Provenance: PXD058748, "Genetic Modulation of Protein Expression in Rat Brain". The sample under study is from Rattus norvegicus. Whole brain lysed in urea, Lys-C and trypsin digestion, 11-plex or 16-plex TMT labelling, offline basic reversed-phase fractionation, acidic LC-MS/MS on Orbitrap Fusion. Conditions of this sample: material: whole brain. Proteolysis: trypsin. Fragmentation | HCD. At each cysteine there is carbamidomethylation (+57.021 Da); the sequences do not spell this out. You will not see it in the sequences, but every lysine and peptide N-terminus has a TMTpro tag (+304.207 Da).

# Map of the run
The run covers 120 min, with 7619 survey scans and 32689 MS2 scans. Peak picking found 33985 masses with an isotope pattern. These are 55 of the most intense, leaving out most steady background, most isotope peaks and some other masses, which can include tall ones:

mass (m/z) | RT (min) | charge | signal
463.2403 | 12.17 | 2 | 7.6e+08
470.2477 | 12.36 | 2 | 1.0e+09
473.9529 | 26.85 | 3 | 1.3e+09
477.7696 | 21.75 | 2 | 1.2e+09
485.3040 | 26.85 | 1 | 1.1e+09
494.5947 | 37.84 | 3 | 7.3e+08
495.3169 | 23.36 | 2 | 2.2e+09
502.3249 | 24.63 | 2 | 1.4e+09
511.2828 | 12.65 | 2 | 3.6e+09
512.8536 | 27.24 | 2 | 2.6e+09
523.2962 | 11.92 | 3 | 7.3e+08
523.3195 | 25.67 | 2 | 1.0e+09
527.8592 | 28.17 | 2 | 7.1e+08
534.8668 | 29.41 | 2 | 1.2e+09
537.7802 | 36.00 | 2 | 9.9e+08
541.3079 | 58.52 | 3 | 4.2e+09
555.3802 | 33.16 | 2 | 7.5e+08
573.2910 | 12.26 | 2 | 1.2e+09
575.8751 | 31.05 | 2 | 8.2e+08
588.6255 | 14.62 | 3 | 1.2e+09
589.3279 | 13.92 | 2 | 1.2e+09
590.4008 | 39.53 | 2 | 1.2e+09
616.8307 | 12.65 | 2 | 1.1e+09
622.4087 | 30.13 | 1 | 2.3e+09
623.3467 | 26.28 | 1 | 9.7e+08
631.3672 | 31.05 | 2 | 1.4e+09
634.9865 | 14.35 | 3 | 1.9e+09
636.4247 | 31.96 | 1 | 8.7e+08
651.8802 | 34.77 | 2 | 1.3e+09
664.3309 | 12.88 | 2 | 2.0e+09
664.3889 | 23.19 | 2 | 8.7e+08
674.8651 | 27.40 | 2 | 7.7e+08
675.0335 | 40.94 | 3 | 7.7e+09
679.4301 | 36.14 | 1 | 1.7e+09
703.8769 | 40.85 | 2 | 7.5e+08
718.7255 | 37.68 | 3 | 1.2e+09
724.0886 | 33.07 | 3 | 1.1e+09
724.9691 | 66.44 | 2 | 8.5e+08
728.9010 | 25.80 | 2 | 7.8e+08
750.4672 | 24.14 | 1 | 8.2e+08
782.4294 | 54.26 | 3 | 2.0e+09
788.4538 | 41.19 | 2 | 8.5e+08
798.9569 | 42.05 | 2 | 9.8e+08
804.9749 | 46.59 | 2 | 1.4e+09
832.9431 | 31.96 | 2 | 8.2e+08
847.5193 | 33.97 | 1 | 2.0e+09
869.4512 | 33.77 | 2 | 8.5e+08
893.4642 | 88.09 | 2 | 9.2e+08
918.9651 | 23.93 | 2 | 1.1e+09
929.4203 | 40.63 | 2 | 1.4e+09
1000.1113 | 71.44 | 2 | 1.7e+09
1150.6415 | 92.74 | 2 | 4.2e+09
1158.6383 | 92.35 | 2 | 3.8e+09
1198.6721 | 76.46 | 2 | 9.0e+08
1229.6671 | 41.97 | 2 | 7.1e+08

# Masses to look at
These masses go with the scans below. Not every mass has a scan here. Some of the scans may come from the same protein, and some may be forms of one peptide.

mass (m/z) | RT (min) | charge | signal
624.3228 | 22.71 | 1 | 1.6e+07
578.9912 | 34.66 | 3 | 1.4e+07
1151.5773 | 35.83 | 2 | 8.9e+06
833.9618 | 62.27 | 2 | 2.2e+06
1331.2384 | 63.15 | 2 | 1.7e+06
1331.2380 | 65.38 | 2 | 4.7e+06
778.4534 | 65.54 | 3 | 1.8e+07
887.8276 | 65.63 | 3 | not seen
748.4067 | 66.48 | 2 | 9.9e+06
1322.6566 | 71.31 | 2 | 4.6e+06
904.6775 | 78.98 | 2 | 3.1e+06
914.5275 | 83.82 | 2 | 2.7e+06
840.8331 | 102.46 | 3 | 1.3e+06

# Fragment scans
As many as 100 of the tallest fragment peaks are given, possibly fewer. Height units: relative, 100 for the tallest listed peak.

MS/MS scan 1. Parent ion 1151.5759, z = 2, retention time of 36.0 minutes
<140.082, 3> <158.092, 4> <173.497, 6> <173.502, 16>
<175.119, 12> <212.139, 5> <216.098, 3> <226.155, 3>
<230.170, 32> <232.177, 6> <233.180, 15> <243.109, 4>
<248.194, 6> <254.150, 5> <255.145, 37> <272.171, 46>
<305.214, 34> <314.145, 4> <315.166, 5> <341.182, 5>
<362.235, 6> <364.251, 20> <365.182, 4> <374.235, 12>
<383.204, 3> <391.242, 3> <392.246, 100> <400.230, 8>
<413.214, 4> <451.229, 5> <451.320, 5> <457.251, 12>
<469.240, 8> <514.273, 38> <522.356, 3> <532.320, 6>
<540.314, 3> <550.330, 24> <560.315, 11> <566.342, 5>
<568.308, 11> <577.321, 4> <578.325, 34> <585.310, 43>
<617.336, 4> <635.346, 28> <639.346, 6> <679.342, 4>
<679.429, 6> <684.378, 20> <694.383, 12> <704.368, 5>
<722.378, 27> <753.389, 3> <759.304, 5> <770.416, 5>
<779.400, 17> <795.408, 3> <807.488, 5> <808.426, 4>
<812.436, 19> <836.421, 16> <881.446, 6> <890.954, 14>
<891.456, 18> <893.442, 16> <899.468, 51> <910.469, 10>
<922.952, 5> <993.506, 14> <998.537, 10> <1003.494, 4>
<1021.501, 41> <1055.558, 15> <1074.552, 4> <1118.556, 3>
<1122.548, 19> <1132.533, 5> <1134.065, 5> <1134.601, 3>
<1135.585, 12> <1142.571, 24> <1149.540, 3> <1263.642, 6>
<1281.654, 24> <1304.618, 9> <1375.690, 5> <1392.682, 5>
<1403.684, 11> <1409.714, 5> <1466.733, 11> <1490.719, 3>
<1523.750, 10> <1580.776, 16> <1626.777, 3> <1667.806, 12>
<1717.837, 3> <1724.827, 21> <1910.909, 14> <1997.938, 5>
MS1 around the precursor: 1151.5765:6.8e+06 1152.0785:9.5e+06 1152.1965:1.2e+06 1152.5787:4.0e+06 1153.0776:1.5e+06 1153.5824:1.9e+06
Shortlist:
1. SWGSGGGQEPGVSQVAGGQPR (99%)
From: RELT-like protein 2 (Rell2, Q5FVJ4)
Fragment matches:
- y1-NH3, 158.092
- y1, 175.119
- internal SQ, 216.098
- internal GGQ, 243.109
- internal PGV, 254.150
- y2-NH3, 255.145
- y2, 272.171
- intact tag, 305.214
- internal AGGQ, 314.145
- internal VSQ, 315.166
- internal PGVS, 341.182
- a1, 364.251
- y3-NH3, 383.204
- b1, 392.246
- y3, 400.230
- y4, 457.251
- internal PGVSQ, 469.240
- y5, 514.273
- a2, 550.330
- b2-H2O, 560.315
- internal PGVSQV, 568.308
- b2, 578.325
- y6, 585.310
- b3-H2O, 617.336
- b3, 635.346
- y7, 684.378
- a4, 694.383
- b4-H2O, 704.368
- b4, 722.378
- b5, 779.400
- y8-NH3, 795.408
- a6, 808.426
- y8, 812.436
- b6, 836.421
- b7, 893.442
- y9, 899.468
- a8, 993.506
- y10, 998.537
- b8-H2O, 1003.494
- b8, 1021.501
- y11, 1055.558
- b9-H2O, 1132.533
- y12-H2O, 1134.601
- y12-NH3, 1135.585
- prec-H2O++, 1142.571
- y13-H2O, 1263.642
- y13, 1281.654
- b11, 1304.618
- a12, 1375.690
- y14-NH3, 1392.682
- b12, 1403.684
- y14, 1409.714
- y15, 1466.733
- b13, 1490.719
- y16, 1523.750
- y17, 1580.776
- y18, 1667.806
- b15, 1717.837
- y19, 1724.827
- y20, 1910.909

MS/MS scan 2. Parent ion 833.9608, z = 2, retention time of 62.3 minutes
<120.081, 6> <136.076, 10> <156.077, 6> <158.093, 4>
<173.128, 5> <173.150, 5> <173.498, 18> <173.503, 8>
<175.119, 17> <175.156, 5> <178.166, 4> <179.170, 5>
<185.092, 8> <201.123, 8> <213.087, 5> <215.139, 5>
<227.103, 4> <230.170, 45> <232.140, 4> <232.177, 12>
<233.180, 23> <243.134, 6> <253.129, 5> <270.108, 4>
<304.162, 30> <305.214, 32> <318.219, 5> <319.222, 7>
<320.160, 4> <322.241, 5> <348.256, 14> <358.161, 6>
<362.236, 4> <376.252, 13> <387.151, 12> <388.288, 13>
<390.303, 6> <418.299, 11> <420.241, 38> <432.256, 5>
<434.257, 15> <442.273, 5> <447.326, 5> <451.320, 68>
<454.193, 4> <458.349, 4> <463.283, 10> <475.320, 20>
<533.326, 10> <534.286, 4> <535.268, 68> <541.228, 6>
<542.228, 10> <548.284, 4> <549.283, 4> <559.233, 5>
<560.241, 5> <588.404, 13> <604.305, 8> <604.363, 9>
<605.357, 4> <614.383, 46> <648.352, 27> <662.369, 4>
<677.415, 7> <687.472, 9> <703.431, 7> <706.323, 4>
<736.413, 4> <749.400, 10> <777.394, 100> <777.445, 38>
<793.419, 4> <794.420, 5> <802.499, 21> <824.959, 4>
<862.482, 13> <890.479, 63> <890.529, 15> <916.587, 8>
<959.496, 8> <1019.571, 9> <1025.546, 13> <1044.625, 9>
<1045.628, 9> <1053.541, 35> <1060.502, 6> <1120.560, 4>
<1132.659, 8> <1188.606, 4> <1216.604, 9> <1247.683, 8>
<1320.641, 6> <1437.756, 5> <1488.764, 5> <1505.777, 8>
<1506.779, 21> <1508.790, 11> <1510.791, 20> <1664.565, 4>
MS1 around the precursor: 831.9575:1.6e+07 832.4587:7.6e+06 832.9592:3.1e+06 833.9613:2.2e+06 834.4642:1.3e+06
Shortlist:
1. DDLELYYK (99%)
From: Conserved oligomeric Golgi complex subunit 2 (Cog2, A6KJ08)
Fragment matches:
- imm. Y, 136.076
- internal LE-CO, 215.139
- internal LE, 243.134
- intact tag, 305.214
- internal DLE, 358.161
- b1, 420.241
- y1, 451.320
- b2, 535.268
- y2, 614.383
- b3, 648.352
- a4, 749.400
- b4, 777.394
- y3, 777.445
- prec-H2O++, 824.959
- a5, 862.482
- b5, 890.479
- y4, 890.529
- y5, 1019.571
- a6, 1025.546
- b6, 1053.541
- y6, 1132.659
- a7, 1188.606
- b7, 1216.604
- y7, 1247.683

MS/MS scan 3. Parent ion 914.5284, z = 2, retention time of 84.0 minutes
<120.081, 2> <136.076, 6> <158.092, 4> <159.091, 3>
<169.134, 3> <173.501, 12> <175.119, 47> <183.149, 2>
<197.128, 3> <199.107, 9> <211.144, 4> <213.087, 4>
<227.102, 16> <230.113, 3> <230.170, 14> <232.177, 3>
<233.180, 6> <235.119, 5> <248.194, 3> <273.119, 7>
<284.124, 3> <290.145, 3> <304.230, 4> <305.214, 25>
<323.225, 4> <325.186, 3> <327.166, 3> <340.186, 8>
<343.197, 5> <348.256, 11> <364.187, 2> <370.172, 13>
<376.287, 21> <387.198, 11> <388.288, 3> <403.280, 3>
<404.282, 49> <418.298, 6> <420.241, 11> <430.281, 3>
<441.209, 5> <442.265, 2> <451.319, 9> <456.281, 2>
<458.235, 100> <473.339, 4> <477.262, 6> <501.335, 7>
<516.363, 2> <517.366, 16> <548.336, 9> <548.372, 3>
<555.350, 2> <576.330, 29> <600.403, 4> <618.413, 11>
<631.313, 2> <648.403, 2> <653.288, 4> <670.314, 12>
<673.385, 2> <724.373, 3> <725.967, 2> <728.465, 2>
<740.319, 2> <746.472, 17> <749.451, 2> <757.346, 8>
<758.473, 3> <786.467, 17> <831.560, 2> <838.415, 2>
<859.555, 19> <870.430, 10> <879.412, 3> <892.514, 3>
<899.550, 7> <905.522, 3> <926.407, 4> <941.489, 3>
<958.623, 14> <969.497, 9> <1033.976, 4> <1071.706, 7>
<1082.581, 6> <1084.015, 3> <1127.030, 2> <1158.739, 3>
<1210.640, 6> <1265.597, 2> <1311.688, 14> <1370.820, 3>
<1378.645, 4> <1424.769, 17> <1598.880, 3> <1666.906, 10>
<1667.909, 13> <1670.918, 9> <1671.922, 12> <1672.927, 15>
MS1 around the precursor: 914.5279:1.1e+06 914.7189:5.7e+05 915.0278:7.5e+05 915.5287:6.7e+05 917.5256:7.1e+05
Shortlist:
1. VLTQLVLSPDAPDR (99%)
From: RNA polymerase II subunit A C-terminal domain phosphatase (Ctdp1, A0A0G2K0J7)
Fragment matches:
- y1-NH3, 158.092
- y1, 175.119
- internal PD, 213.087
- internal TQ, 230.113
- y2-NH3, 273.119
- internal PDA, 284.124
- y2, 290.145
- intact tag, 305.214
- internal LTQ-H2O, 325.186
- internal LTQ, 343.197
- y3-NH3, 370.172
- a1, 376.287
- y3, 387.198
- b1, 404.282
- y4-NH3, 441.209
- internal TQLV, 442.265
- internal LTQL, 456.281
- y4, 458.235
- b2, 517.366
- b3-H2O, 600.403
- b3, 618.413
- y6-NH3, 653.288
- y6, 670.314
- b4-H2O, 728.465
- y7-NH3, 740.319
- b4, 746.472
- y7, 757.346
- a5, 831.560
- b5, 859.555
- y8, 870.430
- prec-H2O++, 905.522
- b6, 958.623
- y9, 969.497
- b7, 1071.706
- y10, 1082.581
- b8, 1158.739
- y11, 1210.640
- y12, 1311.688
- b10, 1370.820
- y13, 1424.769

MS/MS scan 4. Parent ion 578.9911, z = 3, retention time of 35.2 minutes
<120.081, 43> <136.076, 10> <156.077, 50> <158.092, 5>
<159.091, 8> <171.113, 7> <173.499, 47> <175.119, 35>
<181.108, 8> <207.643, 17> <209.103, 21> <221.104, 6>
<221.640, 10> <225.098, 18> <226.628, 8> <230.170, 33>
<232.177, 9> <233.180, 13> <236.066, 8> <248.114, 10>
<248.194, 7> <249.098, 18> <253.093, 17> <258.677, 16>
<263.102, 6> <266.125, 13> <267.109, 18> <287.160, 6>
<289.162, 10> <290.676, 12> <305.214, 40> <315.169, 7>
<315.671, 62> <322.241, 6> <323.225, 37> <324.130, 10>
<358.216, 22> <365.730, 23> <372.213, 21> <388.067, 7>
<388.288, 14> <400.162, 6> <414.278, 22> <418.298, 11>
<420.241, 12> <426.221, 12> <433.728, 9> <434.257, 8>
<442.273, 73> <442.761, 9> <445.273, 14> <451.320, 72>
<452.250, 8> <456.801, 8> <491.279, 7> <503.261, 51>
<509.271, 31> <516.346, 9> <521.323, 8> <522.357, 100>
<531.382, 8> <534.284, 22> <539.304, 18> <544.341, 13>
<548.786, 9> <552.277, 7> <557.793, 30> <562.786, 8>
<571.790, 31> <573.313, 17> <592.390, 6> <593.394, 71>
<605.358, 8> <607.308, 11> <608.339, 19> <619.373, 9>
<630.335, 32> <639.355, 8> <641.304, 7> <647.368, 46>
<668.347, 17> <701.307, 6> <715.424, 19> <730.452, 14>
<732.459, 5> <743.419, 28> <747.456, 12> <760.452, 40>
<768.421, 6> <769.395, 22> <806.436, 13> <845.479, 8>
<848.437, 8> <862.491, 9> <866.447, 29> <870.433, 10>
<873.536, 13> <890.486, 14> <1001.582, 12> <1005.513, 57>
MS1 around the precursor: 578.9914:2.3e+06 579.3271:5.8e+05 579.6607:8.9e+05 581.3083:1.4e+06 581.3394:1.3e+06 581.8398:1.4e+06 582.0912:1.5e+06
Shortlist:
1. HMGLFDHAAK (99%)
From: Isocitrate dehydrogenase [NAD] subunit alpha, mitochondrial (Idh3a, Q99NA5)
Fragment matches:
- imm. F, 120.081
- internal GL, 171.113
- internal HA-CO, 181.108
- internal HA, 209.103
- b1++, 221.640
- internal DH-CO, 225.098
- internal DH, 253.093
- internal FD, 263.102
- b2++, 287.160
- intact tag, 305.214
- b3++, 315.671
- internal DHA, 324.130
- y4++, 365.730
- b4++, 372.213
- internal FDH, 400.162
- a1, 414.278
- b1, 442.273
- y1, 451.320
- b6++, 503.261
- y2, 522.357
- b7-H2O++, 562.786
- b7++, 571.790
- b2, 573.313
- y3, 593.394
- b8++, 607.308
- b3, 630.335
- a4, 715.424
- y4, 730.452
- b4, 743.419
- y5, 845.479
- a5, 862.491
- b5, 890.486
- b6, 1005.513

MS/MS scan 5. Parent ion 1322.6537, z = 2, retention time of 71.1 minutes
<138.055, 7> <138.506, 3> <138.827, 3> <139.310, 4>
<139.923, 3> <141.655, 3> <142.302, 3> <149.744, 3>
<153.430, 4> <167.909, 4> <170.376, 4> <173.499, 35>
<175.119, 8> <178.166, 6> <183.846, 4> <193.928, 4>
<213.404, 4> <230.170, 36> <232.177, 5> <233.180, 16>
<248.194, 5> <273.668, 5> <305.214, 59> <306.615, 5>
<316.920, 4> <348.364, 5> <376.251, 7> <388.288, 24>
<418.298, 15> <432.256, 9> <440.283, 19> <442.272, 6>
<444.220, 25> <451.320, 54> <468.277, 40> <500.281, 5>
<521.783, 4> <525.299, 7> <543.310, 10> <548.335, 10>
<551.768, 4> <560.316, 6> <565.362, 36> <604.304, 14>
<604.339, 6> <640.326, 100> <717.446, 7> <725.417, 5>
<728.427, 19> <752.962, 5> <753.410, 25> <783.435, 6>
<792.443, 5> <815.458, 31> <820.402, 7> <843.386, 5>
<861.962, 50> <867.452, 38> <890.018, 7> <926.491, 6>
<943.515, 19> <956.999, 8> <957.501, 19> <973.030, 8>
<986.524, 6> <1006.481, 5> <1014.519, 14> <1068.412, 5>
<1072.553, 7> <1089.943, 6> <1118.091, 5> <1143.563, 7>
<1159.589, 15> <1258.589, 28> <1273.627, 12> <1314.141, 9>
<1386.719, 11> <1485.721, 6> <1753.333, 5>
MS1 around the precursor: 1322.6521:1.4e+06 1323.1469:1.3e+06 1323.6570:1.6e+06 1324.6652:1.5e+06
Shortlist:
1. YGDINFEDLNSEQSYNK (99%)
From: Retinol dehydrogenase 14 (Rdh14, A6HAN7)
Fragment matches:
- intact tag, 305.214
- a1, 440.283
- y1, 451.320
- b1, 468.277
- b2, 525.299
- y2-NH3, 548.335
- y2, 565.362
- b3, 640.326
- a4, 725.417
- y3, 728.427
- b4, 753.410
- y4, 815.458
- b5, 867.452
- y5-NH3, 926.491
- y5, 943.515
- a6, 986.524
- b6, 1014.519
- y6, 1072.553
- b7, 1143.563
- y7, 1159.589
- b8, 1258.589
- y8, 1273.627
- prec-NH3++, 1314.141
- y9, 1386.719
- b10, 1485.721

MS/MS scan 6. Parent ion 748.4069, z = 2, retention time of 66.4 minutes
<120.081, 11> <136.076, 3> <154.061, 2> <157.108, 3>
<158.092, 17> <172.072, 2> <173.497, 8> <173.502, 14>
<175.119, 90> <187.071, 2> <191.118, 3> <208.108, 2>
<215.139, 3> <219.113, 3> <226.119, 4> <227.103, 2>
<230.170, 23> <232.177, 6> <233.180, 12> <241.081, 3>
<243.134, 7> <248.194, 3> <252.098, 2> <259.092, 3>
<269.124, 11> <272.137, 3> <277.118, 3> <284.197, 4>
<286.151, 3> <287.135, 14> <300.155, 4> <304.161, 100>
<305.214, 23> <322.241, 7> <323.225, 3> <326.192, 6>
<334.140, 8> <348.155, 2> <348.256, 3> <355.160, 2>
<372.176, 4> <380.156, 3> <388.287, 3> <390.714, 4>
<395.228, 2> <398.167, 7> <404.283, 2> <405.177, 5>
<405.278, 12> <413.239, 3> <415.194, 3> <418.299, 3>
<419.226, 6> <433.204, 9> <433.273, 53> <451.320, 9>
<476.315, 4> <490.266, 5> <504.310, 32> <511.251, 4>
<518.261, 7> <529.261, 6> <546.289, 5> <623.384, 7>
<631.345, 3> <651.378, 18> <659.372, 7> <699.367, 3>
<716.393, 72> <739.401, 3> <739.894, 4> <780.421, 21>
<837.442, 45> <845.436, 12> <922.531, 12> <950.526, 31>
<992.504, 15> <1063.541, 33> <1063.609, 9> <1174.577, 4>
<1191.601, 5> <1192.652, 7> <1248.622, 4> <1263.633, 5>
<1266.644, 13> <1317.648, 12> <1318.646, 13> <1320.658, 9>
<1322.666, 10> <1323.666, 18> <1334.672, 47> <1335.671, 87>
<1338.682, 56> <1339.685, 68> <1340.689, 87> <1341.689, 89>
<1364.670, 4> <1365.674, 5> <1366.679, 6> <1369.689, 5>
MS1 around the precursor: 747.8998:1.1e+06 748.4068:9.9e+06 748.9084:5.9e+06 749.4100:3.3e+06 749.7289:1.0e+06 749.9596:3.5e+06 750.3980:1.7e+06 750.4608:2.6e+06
Shortlist:
1. QAFEGLLEER (99%)
From: Mitoguardin 2 (Miga2, A6JTY1)
Fragment matches:
- imm. F, 120.081
- y1-H2O, 157.108
- y1-NH3, 158.092
- y1, 175.119
- internal EG, 187.071
- internal AF-CO, 191.118
- internal LE-CO, 215.139
- internal AF, 219.113
- internal EE-H2O, 241.081
- internal LE, 243.134
- internal EE, 259.092
- internal FE, 277.118
- internal GLL, 284.197
- y2-H2O, 286.151
- y2-NH3, 287.135
- internal EGL, 300.155
- y2, 304.161
- intact tag, 305.214
- internal FEG, 334.140
- internal AFE, 348.155
- internal LEE, 372.176
- internal AFEG, 405.177
- a1, 405.278
- internal EGLL, 413.239
- y3-H2O, 415.194
- y3, 433.204
- b1, 433.273
- a2, 476.315
- b2, 504.310
- y4-NH3, 529.261
- y4, 546.289
- a3, 623.384
- b3, 651.378
- y5, 659.372
- y6-NH3, 699.367
- y6, 716.393
- prec-H2O++, 739.401
- prec-NH3++, 739.894
- b4, 780.421
- b5, 837.442
- y7, 845.436
- a6, 922.531
- b6, 950.526
- y8, 992.504
- y9, 1063.541
- b7, 1063.609
- b8, 1192.652

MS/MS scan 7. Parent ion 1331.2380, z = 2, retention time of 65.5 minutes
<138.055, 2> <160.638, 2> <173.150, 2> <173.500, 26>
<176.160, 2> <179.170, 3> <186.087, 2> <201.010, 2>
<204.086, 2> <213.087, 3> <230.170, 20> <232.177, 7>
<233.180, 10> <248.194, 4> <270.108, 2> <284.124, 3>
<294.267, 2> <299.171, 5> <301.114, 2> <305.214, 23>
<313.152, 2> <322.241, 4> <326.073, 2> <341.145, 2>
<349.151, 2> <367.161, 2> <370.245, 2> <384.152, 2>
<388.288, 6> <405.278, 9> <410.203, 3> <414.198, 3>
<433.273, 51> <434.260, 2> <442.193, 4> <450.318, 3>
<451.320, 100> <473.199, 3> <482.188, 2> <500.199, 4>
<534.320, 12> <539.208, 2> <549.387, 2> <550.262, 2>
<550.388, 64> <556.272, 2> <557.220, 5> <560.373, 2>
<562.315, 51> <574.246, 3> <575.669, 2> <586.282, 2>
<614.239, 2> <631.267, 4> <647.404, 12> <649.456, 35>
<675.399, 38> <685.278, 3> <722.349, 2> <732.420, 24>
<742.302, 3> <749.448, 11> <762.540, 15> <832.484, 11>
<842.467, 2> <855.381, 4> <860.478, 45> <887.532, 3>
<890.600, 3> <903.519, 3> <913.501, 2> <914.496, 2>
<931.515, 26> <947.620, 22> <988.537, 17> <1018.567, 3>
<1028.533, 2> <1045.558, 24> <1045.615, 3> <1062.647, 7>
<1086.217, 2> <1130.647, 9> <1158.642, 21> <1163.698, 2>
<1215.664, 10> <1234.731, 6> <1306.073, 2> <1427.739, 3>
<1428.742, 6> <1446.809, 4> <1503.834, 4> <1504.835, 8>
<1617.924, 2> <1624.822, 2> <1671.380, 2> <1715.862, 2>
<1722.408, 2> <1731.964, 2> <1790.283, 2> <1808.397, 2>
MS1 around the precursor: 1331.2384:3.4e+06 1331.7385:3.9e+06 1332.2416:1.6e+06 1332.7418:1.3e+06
Shortlist:
1. QELGQAGGLGPDATDGQLVVK (99%)
From: Retinol dehydrogenase 14 (Rdh14, A6HAN7)
Fragment matches:
- internal GQ, 186.087
- internal PD, 213.087
- internal GPD, 270.108
- internal PDA, 284.124
- internal LGQ, 299.171
- internal DGQ, 301.114
- intact tag, 305.214
- internal GPDA, 341.145
- a1, 405.278
- internal DGQL, 414.198
- b1, 433.273
- y1, 451.320
- internal PDATD, 500.199
- a2, 534.320
- y2, 550.388
- internal PDATDG, 557.220
- b2, 562.315
- a3, 647.404
- y3, 649.456
- b3, 675.399
- b4, 732.420
- y4, 762.540
- a5, 832.484
- b5-H2O, 842.467
- b5, 860.478
- y5, 890.600
- a6, 903.519
- b6-H2O, 913.501
- b6-NH3, 914.496
- b6, 931.515
- y6, 947.620
- b7, 988.537
- b8-NH3, 1028.533
- b8, 1045.558
- y7-NH3, 1045.615
- y7, 1062.647
- a9, 1130.647
- b9, 1158.642
- y8, 1163.698
- b10, 1215.664
- y9, 1234.731
- b12, 1427.739
- y11, 1446.809
- y12, 1503.834
- y12 13C, 1504.835

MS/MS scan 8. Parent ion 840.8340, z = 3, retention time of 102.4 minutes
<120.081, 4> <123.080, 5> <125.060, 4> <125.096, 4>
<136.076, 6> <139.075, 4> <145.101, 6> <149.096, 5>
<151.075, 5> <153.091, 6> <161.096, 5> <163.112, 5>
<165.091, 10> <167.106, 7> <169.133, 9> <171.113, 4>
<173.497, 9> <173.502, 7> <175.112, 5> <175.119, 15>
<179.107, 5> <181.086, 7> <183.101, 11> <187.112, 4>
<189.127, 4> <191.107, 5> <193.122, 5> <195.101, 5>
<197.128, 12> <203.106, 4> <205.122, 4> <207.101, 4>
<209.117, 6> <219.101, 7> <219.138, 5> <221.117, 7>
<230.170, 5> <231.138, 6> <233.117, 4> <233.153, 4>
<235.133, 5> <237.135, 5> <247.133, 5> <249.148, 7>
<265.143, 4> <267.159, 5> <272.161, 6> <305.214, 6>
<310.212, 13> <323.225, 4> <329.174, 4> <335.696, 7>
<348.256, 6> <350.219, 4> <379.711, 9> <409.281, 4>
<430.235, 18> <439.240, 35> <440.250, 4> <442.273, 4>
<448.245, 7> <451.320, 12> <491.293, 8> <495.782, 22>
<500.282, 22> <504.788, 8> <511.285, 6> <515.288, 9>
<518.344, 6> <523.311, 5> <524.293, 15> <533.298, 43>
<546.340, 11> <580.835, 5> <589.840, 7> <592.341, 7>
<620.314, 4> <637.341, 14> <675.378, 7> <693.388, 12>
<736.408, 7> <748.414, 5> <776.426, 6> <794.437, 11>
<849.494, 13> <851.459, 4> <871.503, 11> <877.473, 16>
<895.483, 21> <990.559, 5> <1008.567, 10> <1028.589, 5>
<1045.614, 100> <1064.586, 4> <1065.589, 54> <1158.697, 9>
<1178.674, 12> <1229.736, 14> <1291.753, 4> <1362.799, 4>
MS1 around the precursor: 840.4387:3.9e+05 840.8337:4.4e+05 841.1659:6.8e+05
Shortlist:
1. WTTTTLGLLAIPVIVHPIDR (99%)
From: Mitochondrial fission process protein 1 (Mtfp1, A0ABK0M5K9)
Fragment matches:
- internal PV-CO, 169.133
- internal LG, 171.113
- y1, 175.119
- internal PV, 197.128
- internal VH, 237.135
- internal TLG, 272.161
- intact tag, 305.214
- internal IPV, 310.212
- internal IVH, 350.219
- internal PVIV, 409.281
- b1, 491.293
- y4, 500.282
- y9++, 523.311
- internal PVIVH, 546.340
- b2, 592.341
- y5-NH3, 620.314
- y5, 637.341
- b3-H2O, 675.378
- b3, 693.388
- y6, 736.408
- b4-H2O, 776.426
- b4, 794.437
- y7, 849.494
- b5-H2O, 877.473
- b5, 895.483
- b6-H2O, 990.559
- b6, 1008.567
- y9-NH3, 1028.589
- y9, 1045.614
- b7, 1065.589
- y10, 1158.697
- b8, 1178.674
- y11, 1229.736
- b9, 1291.753
- b10, 1362.799

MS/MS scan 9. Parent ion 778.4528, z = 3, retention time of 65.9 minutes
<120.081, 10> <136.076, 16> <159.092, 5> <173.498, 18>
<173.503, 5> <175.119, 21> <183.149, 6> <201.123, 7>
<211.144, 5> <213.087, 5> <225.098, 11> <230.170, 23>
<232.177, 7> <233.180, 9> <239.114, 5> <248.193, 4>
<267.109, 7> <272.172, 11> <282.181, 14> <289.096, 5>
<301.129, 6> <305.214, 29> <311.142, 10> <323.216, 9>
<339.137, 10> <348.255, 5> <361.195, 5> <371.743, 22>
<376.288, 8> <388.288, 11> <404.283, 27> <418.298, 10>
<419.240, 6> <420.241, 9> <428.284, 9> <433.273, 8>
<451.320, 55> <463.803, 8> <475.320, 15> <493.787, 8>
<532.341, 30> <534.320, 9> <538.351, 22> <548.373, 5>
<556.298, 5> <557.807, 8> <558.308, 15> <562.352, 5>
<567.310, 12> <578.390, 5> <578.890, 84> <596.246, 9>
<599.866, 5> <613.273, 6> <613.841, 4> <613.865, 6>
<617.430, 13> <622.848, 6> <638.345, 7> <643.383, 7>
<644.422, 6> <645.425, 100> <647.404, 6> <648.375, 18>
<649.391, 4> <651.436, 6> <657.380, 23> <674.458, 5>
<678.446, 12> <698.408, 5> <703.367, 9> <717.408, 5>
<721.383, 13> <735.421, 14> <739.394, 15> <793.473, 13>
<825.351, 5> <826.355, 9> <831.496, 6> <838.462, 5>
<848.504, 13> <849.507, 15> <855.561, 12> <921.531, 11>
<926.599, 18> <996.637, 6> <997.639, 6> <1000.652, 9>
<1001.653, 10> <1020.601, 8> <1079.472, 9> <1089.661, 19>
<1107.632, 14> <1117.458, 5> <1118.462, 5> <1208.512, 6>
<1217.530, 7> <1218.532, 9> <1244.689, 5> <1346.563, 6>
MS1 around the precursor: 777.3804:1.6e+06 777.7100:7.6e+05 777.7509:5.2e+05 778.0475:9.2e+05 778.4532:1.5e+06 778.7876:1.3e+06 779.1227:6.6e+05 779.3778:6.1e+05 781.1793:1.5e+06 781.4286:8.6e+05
Shortlist:
1. VAGIPLAYHSVQDVQK (99%)
From: ADP-ribosylhydrolase ARH3 (Adprs, F7FP45)
Fragment matches:
- imm. Y, 136.076
- internal PLA, 282.181
- intact tag, 305.214
- a1, 376.288
- b1, 404.283
- y1, 451.320
- b2, 475.320
- b3, 532.341
- y2-NH3, 562.352
- y8-H2O++, 613.841
- b9++, 613.865
- a4, 617.430
- y8++, 622.848
- b4, 645.425
- b10-H2O++, 648.375
- b10++, 657.380
- y3, 678.446
- y4, 793.473
- b6, 855.561
- y5, 921.531
- b7, 926.599
- y6, 1020.601
- b8, 1089.661
- y7, 1107.632
- y8, 1244.689

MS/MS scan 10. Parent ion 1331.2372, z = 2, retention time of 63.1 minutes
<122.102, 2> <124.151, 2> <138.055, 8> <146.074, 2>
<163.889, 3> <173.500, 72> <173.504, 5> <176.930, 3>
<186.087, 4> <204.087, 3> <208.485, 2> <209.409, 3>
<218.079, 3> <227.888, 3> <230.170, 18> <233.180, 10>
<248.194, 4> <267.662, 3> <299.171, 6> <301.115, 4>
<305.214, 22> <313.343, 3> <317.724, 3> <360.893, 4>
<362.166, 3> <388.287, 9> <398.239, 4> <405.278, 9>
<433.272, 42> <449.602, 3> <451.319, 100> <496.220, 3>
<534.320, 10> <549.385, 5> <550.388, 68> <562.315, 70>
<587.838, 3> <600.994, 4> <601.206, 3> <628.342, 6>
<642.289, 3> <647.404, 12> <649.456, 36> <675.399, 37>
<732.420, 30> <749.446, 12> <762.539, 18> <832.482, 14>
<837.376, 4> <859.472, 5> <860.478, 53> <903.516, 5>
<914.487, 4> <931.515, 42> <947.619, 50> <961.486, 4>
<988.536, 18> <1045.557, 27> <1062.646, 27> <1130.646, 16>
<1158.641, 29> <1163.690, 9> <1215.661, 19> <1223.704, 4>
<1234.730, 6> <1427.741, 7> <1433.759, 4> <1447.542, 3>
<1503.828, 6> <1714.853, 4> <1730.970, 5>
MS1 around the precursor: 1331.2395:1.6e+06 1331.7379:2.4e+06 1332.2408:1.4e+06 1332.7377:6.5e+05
The same precursor as scan 7, but 2 min earlier. Recurring here: that scan's y2, y3, y4, y6, y7, y8, y9 and y12.
Shortlist:
1. QELGQAGGLGPDATDGQLVVK (99%)
From: Retinol dehydrogenase 14 (Rdh14, A6HAN7)
Fragment matches:
- internal GQ, 186.087
- internal LGQ, 299.171
- internal DGQ, 301.115
- intact tag, 305.214
- internal GQLV, 398.239
- a1, 405.278
- b1, 433.272
- y1, 451.319
- a2, 534.320
- y2, 550.388
- b2, 562.315
- a3, 647.404
- y3, 649.456
- b3, 675.399
- b4, 732.420
- y4, 762.539
- a5, 832.482
- b5, 860.478
- a6, 903.516
- b6-NH3, 914.487
- b6, 931.515
- y6, 947.619
- b7, 988.536
- b8, 1045.557
- y7, 1062.646
- a9, 1130.646
- b9, 1158.641
- y8, 1163.690
- b10, 1215.661
- y9, 1234.730
- b12, 1427.741
- y12, 1503.828
- b15, 1714.853
- y15, 1730.970

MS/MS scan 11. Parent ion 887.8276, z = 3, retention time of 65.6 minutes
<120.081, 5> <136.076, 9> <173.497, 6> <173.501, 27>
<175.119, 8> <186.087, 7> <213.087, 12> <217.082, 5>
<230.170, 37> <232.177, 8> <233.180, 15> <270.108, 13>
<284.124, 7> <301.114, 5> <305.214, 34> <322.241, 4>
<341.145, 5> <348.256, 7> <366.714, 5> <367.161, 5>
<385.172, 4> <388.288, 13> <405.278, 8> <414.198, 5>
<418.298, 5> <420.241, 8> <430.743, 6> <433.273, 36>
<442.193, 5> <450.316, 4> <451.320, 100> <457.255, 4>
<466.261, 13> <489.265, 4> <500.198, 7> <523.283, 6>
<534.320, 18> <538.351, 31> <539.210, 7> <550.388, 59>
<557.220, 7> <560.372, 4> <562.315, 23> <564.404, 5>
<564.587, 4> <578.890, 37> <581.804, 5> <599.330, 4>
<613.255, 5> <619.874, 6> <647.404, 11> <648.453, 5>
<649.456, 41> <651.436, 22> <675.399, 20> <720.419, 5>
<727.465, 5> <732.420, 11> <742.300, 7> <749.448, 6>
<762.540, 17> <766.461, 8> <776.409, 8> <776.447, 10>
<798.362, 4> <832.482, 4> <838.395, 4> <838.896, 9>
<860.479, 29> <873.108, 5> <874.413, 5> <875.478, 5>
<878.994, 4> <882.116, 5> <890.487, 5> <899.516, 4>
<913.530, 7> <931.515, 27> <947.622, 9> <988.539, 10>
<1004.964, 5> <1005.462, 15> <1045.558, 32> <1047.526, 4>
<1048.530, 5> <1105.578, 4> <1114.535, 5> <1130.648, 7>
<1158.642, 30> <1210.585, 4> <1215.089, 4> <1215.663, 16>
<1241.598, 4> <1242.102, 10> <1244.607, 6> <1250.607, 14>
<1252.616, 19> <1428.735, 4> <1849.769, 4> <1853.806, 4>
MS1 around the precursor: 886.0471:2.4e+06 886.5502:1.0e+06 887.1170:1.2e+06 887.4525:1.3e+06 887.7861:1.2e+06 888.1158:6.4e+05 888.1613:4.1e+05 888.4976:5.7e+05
Same neutral mass as scan 7, at another charge and at about the same time. Recurring here: that scan's b8, b9, b10, y1, y2, y3, y4 and y6.
Shortlist:
1. QELGQAGGLGPDATDGQLVVK (99%)
From: Retinol dehydrogenase 14 (Rdh14, A6HAN7)
Fragment matches:
- internal GQ, 186.087
- internal PD, 213.087
- internal TD, 217.082
- internal GPD, 270.108
- internal PDA, 284.124
- internal DGQ, 301.114
- intact tag, 305.214
- internal GPDA, 341.145
- internal PDAT, 385.172
- a1, 405.278
- internal DGQL, 414.198
- b1, 433.273
- y1, 451.320
- internal PDATD, 500.198
- a2, 534.320
- y2, 550.388
- internal PDATDG, 557.220
- b2, 562.315
- a3, 647.404
- y3, 649.456
- b3, 675.399
- b4, 732.420
- y4, 762.540
- a5, 832.482
- b5, 860.479
- b6, 931.515
- y6, 947.622
- b7, 988.539
- b8, 1045.558
- a9, 1130.648
- b9, 1158.642
- b10, 1215.663

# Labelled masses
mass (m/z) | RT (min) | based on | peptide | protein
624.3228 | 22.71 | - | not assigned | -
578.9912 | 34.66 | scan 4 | HMGLFDHAAK | Idh3a
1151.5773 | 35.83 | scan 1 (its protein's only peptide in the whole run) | SWGSGGGQEPGVSQVAGGQPR | Rell2 (rests on one peptide)
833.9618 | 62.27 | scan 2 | DDLELYYK | Cog2
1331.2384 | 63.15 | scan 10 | QELGQAGGLGPDATDGQLVVK | Rdh14
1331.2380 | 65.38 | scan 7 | QELGQAGGLGPDATDGQLVVK | Rdh14
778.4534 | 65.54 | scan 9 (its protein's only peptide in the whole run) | VAGIPLAYHSVQDVQK | Adprs (rests on one peptide)
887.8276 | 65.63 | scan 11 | QELGQAGGLGPDATDGQLVVK | Rdh14
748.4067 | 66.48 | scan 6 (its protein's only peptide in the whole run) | QAFEGLLEER | Miga2 (rests on one peptide)
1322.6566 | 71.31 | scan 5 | YGDINFEDLNSEQSYNK | Rdh14
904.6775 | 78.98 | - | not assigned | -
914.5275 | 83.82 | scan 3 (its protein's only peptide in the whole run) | VLTQLVLSPDAPDR | Ctdp1 (rests on one peptide)
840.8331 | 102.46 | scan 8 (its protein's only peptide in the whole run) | WTTTTLGLLAIPVIVHPIDR | Mtfp1 (rests on one peptide)

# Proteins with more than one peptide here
- Scans 5, 7, 10 and 11: 2 peptides of Retinol dehydrogenase 14 (Rdh14, A6HAN7). These scans cover residues 90-110 and 195-211 of its 334 residues.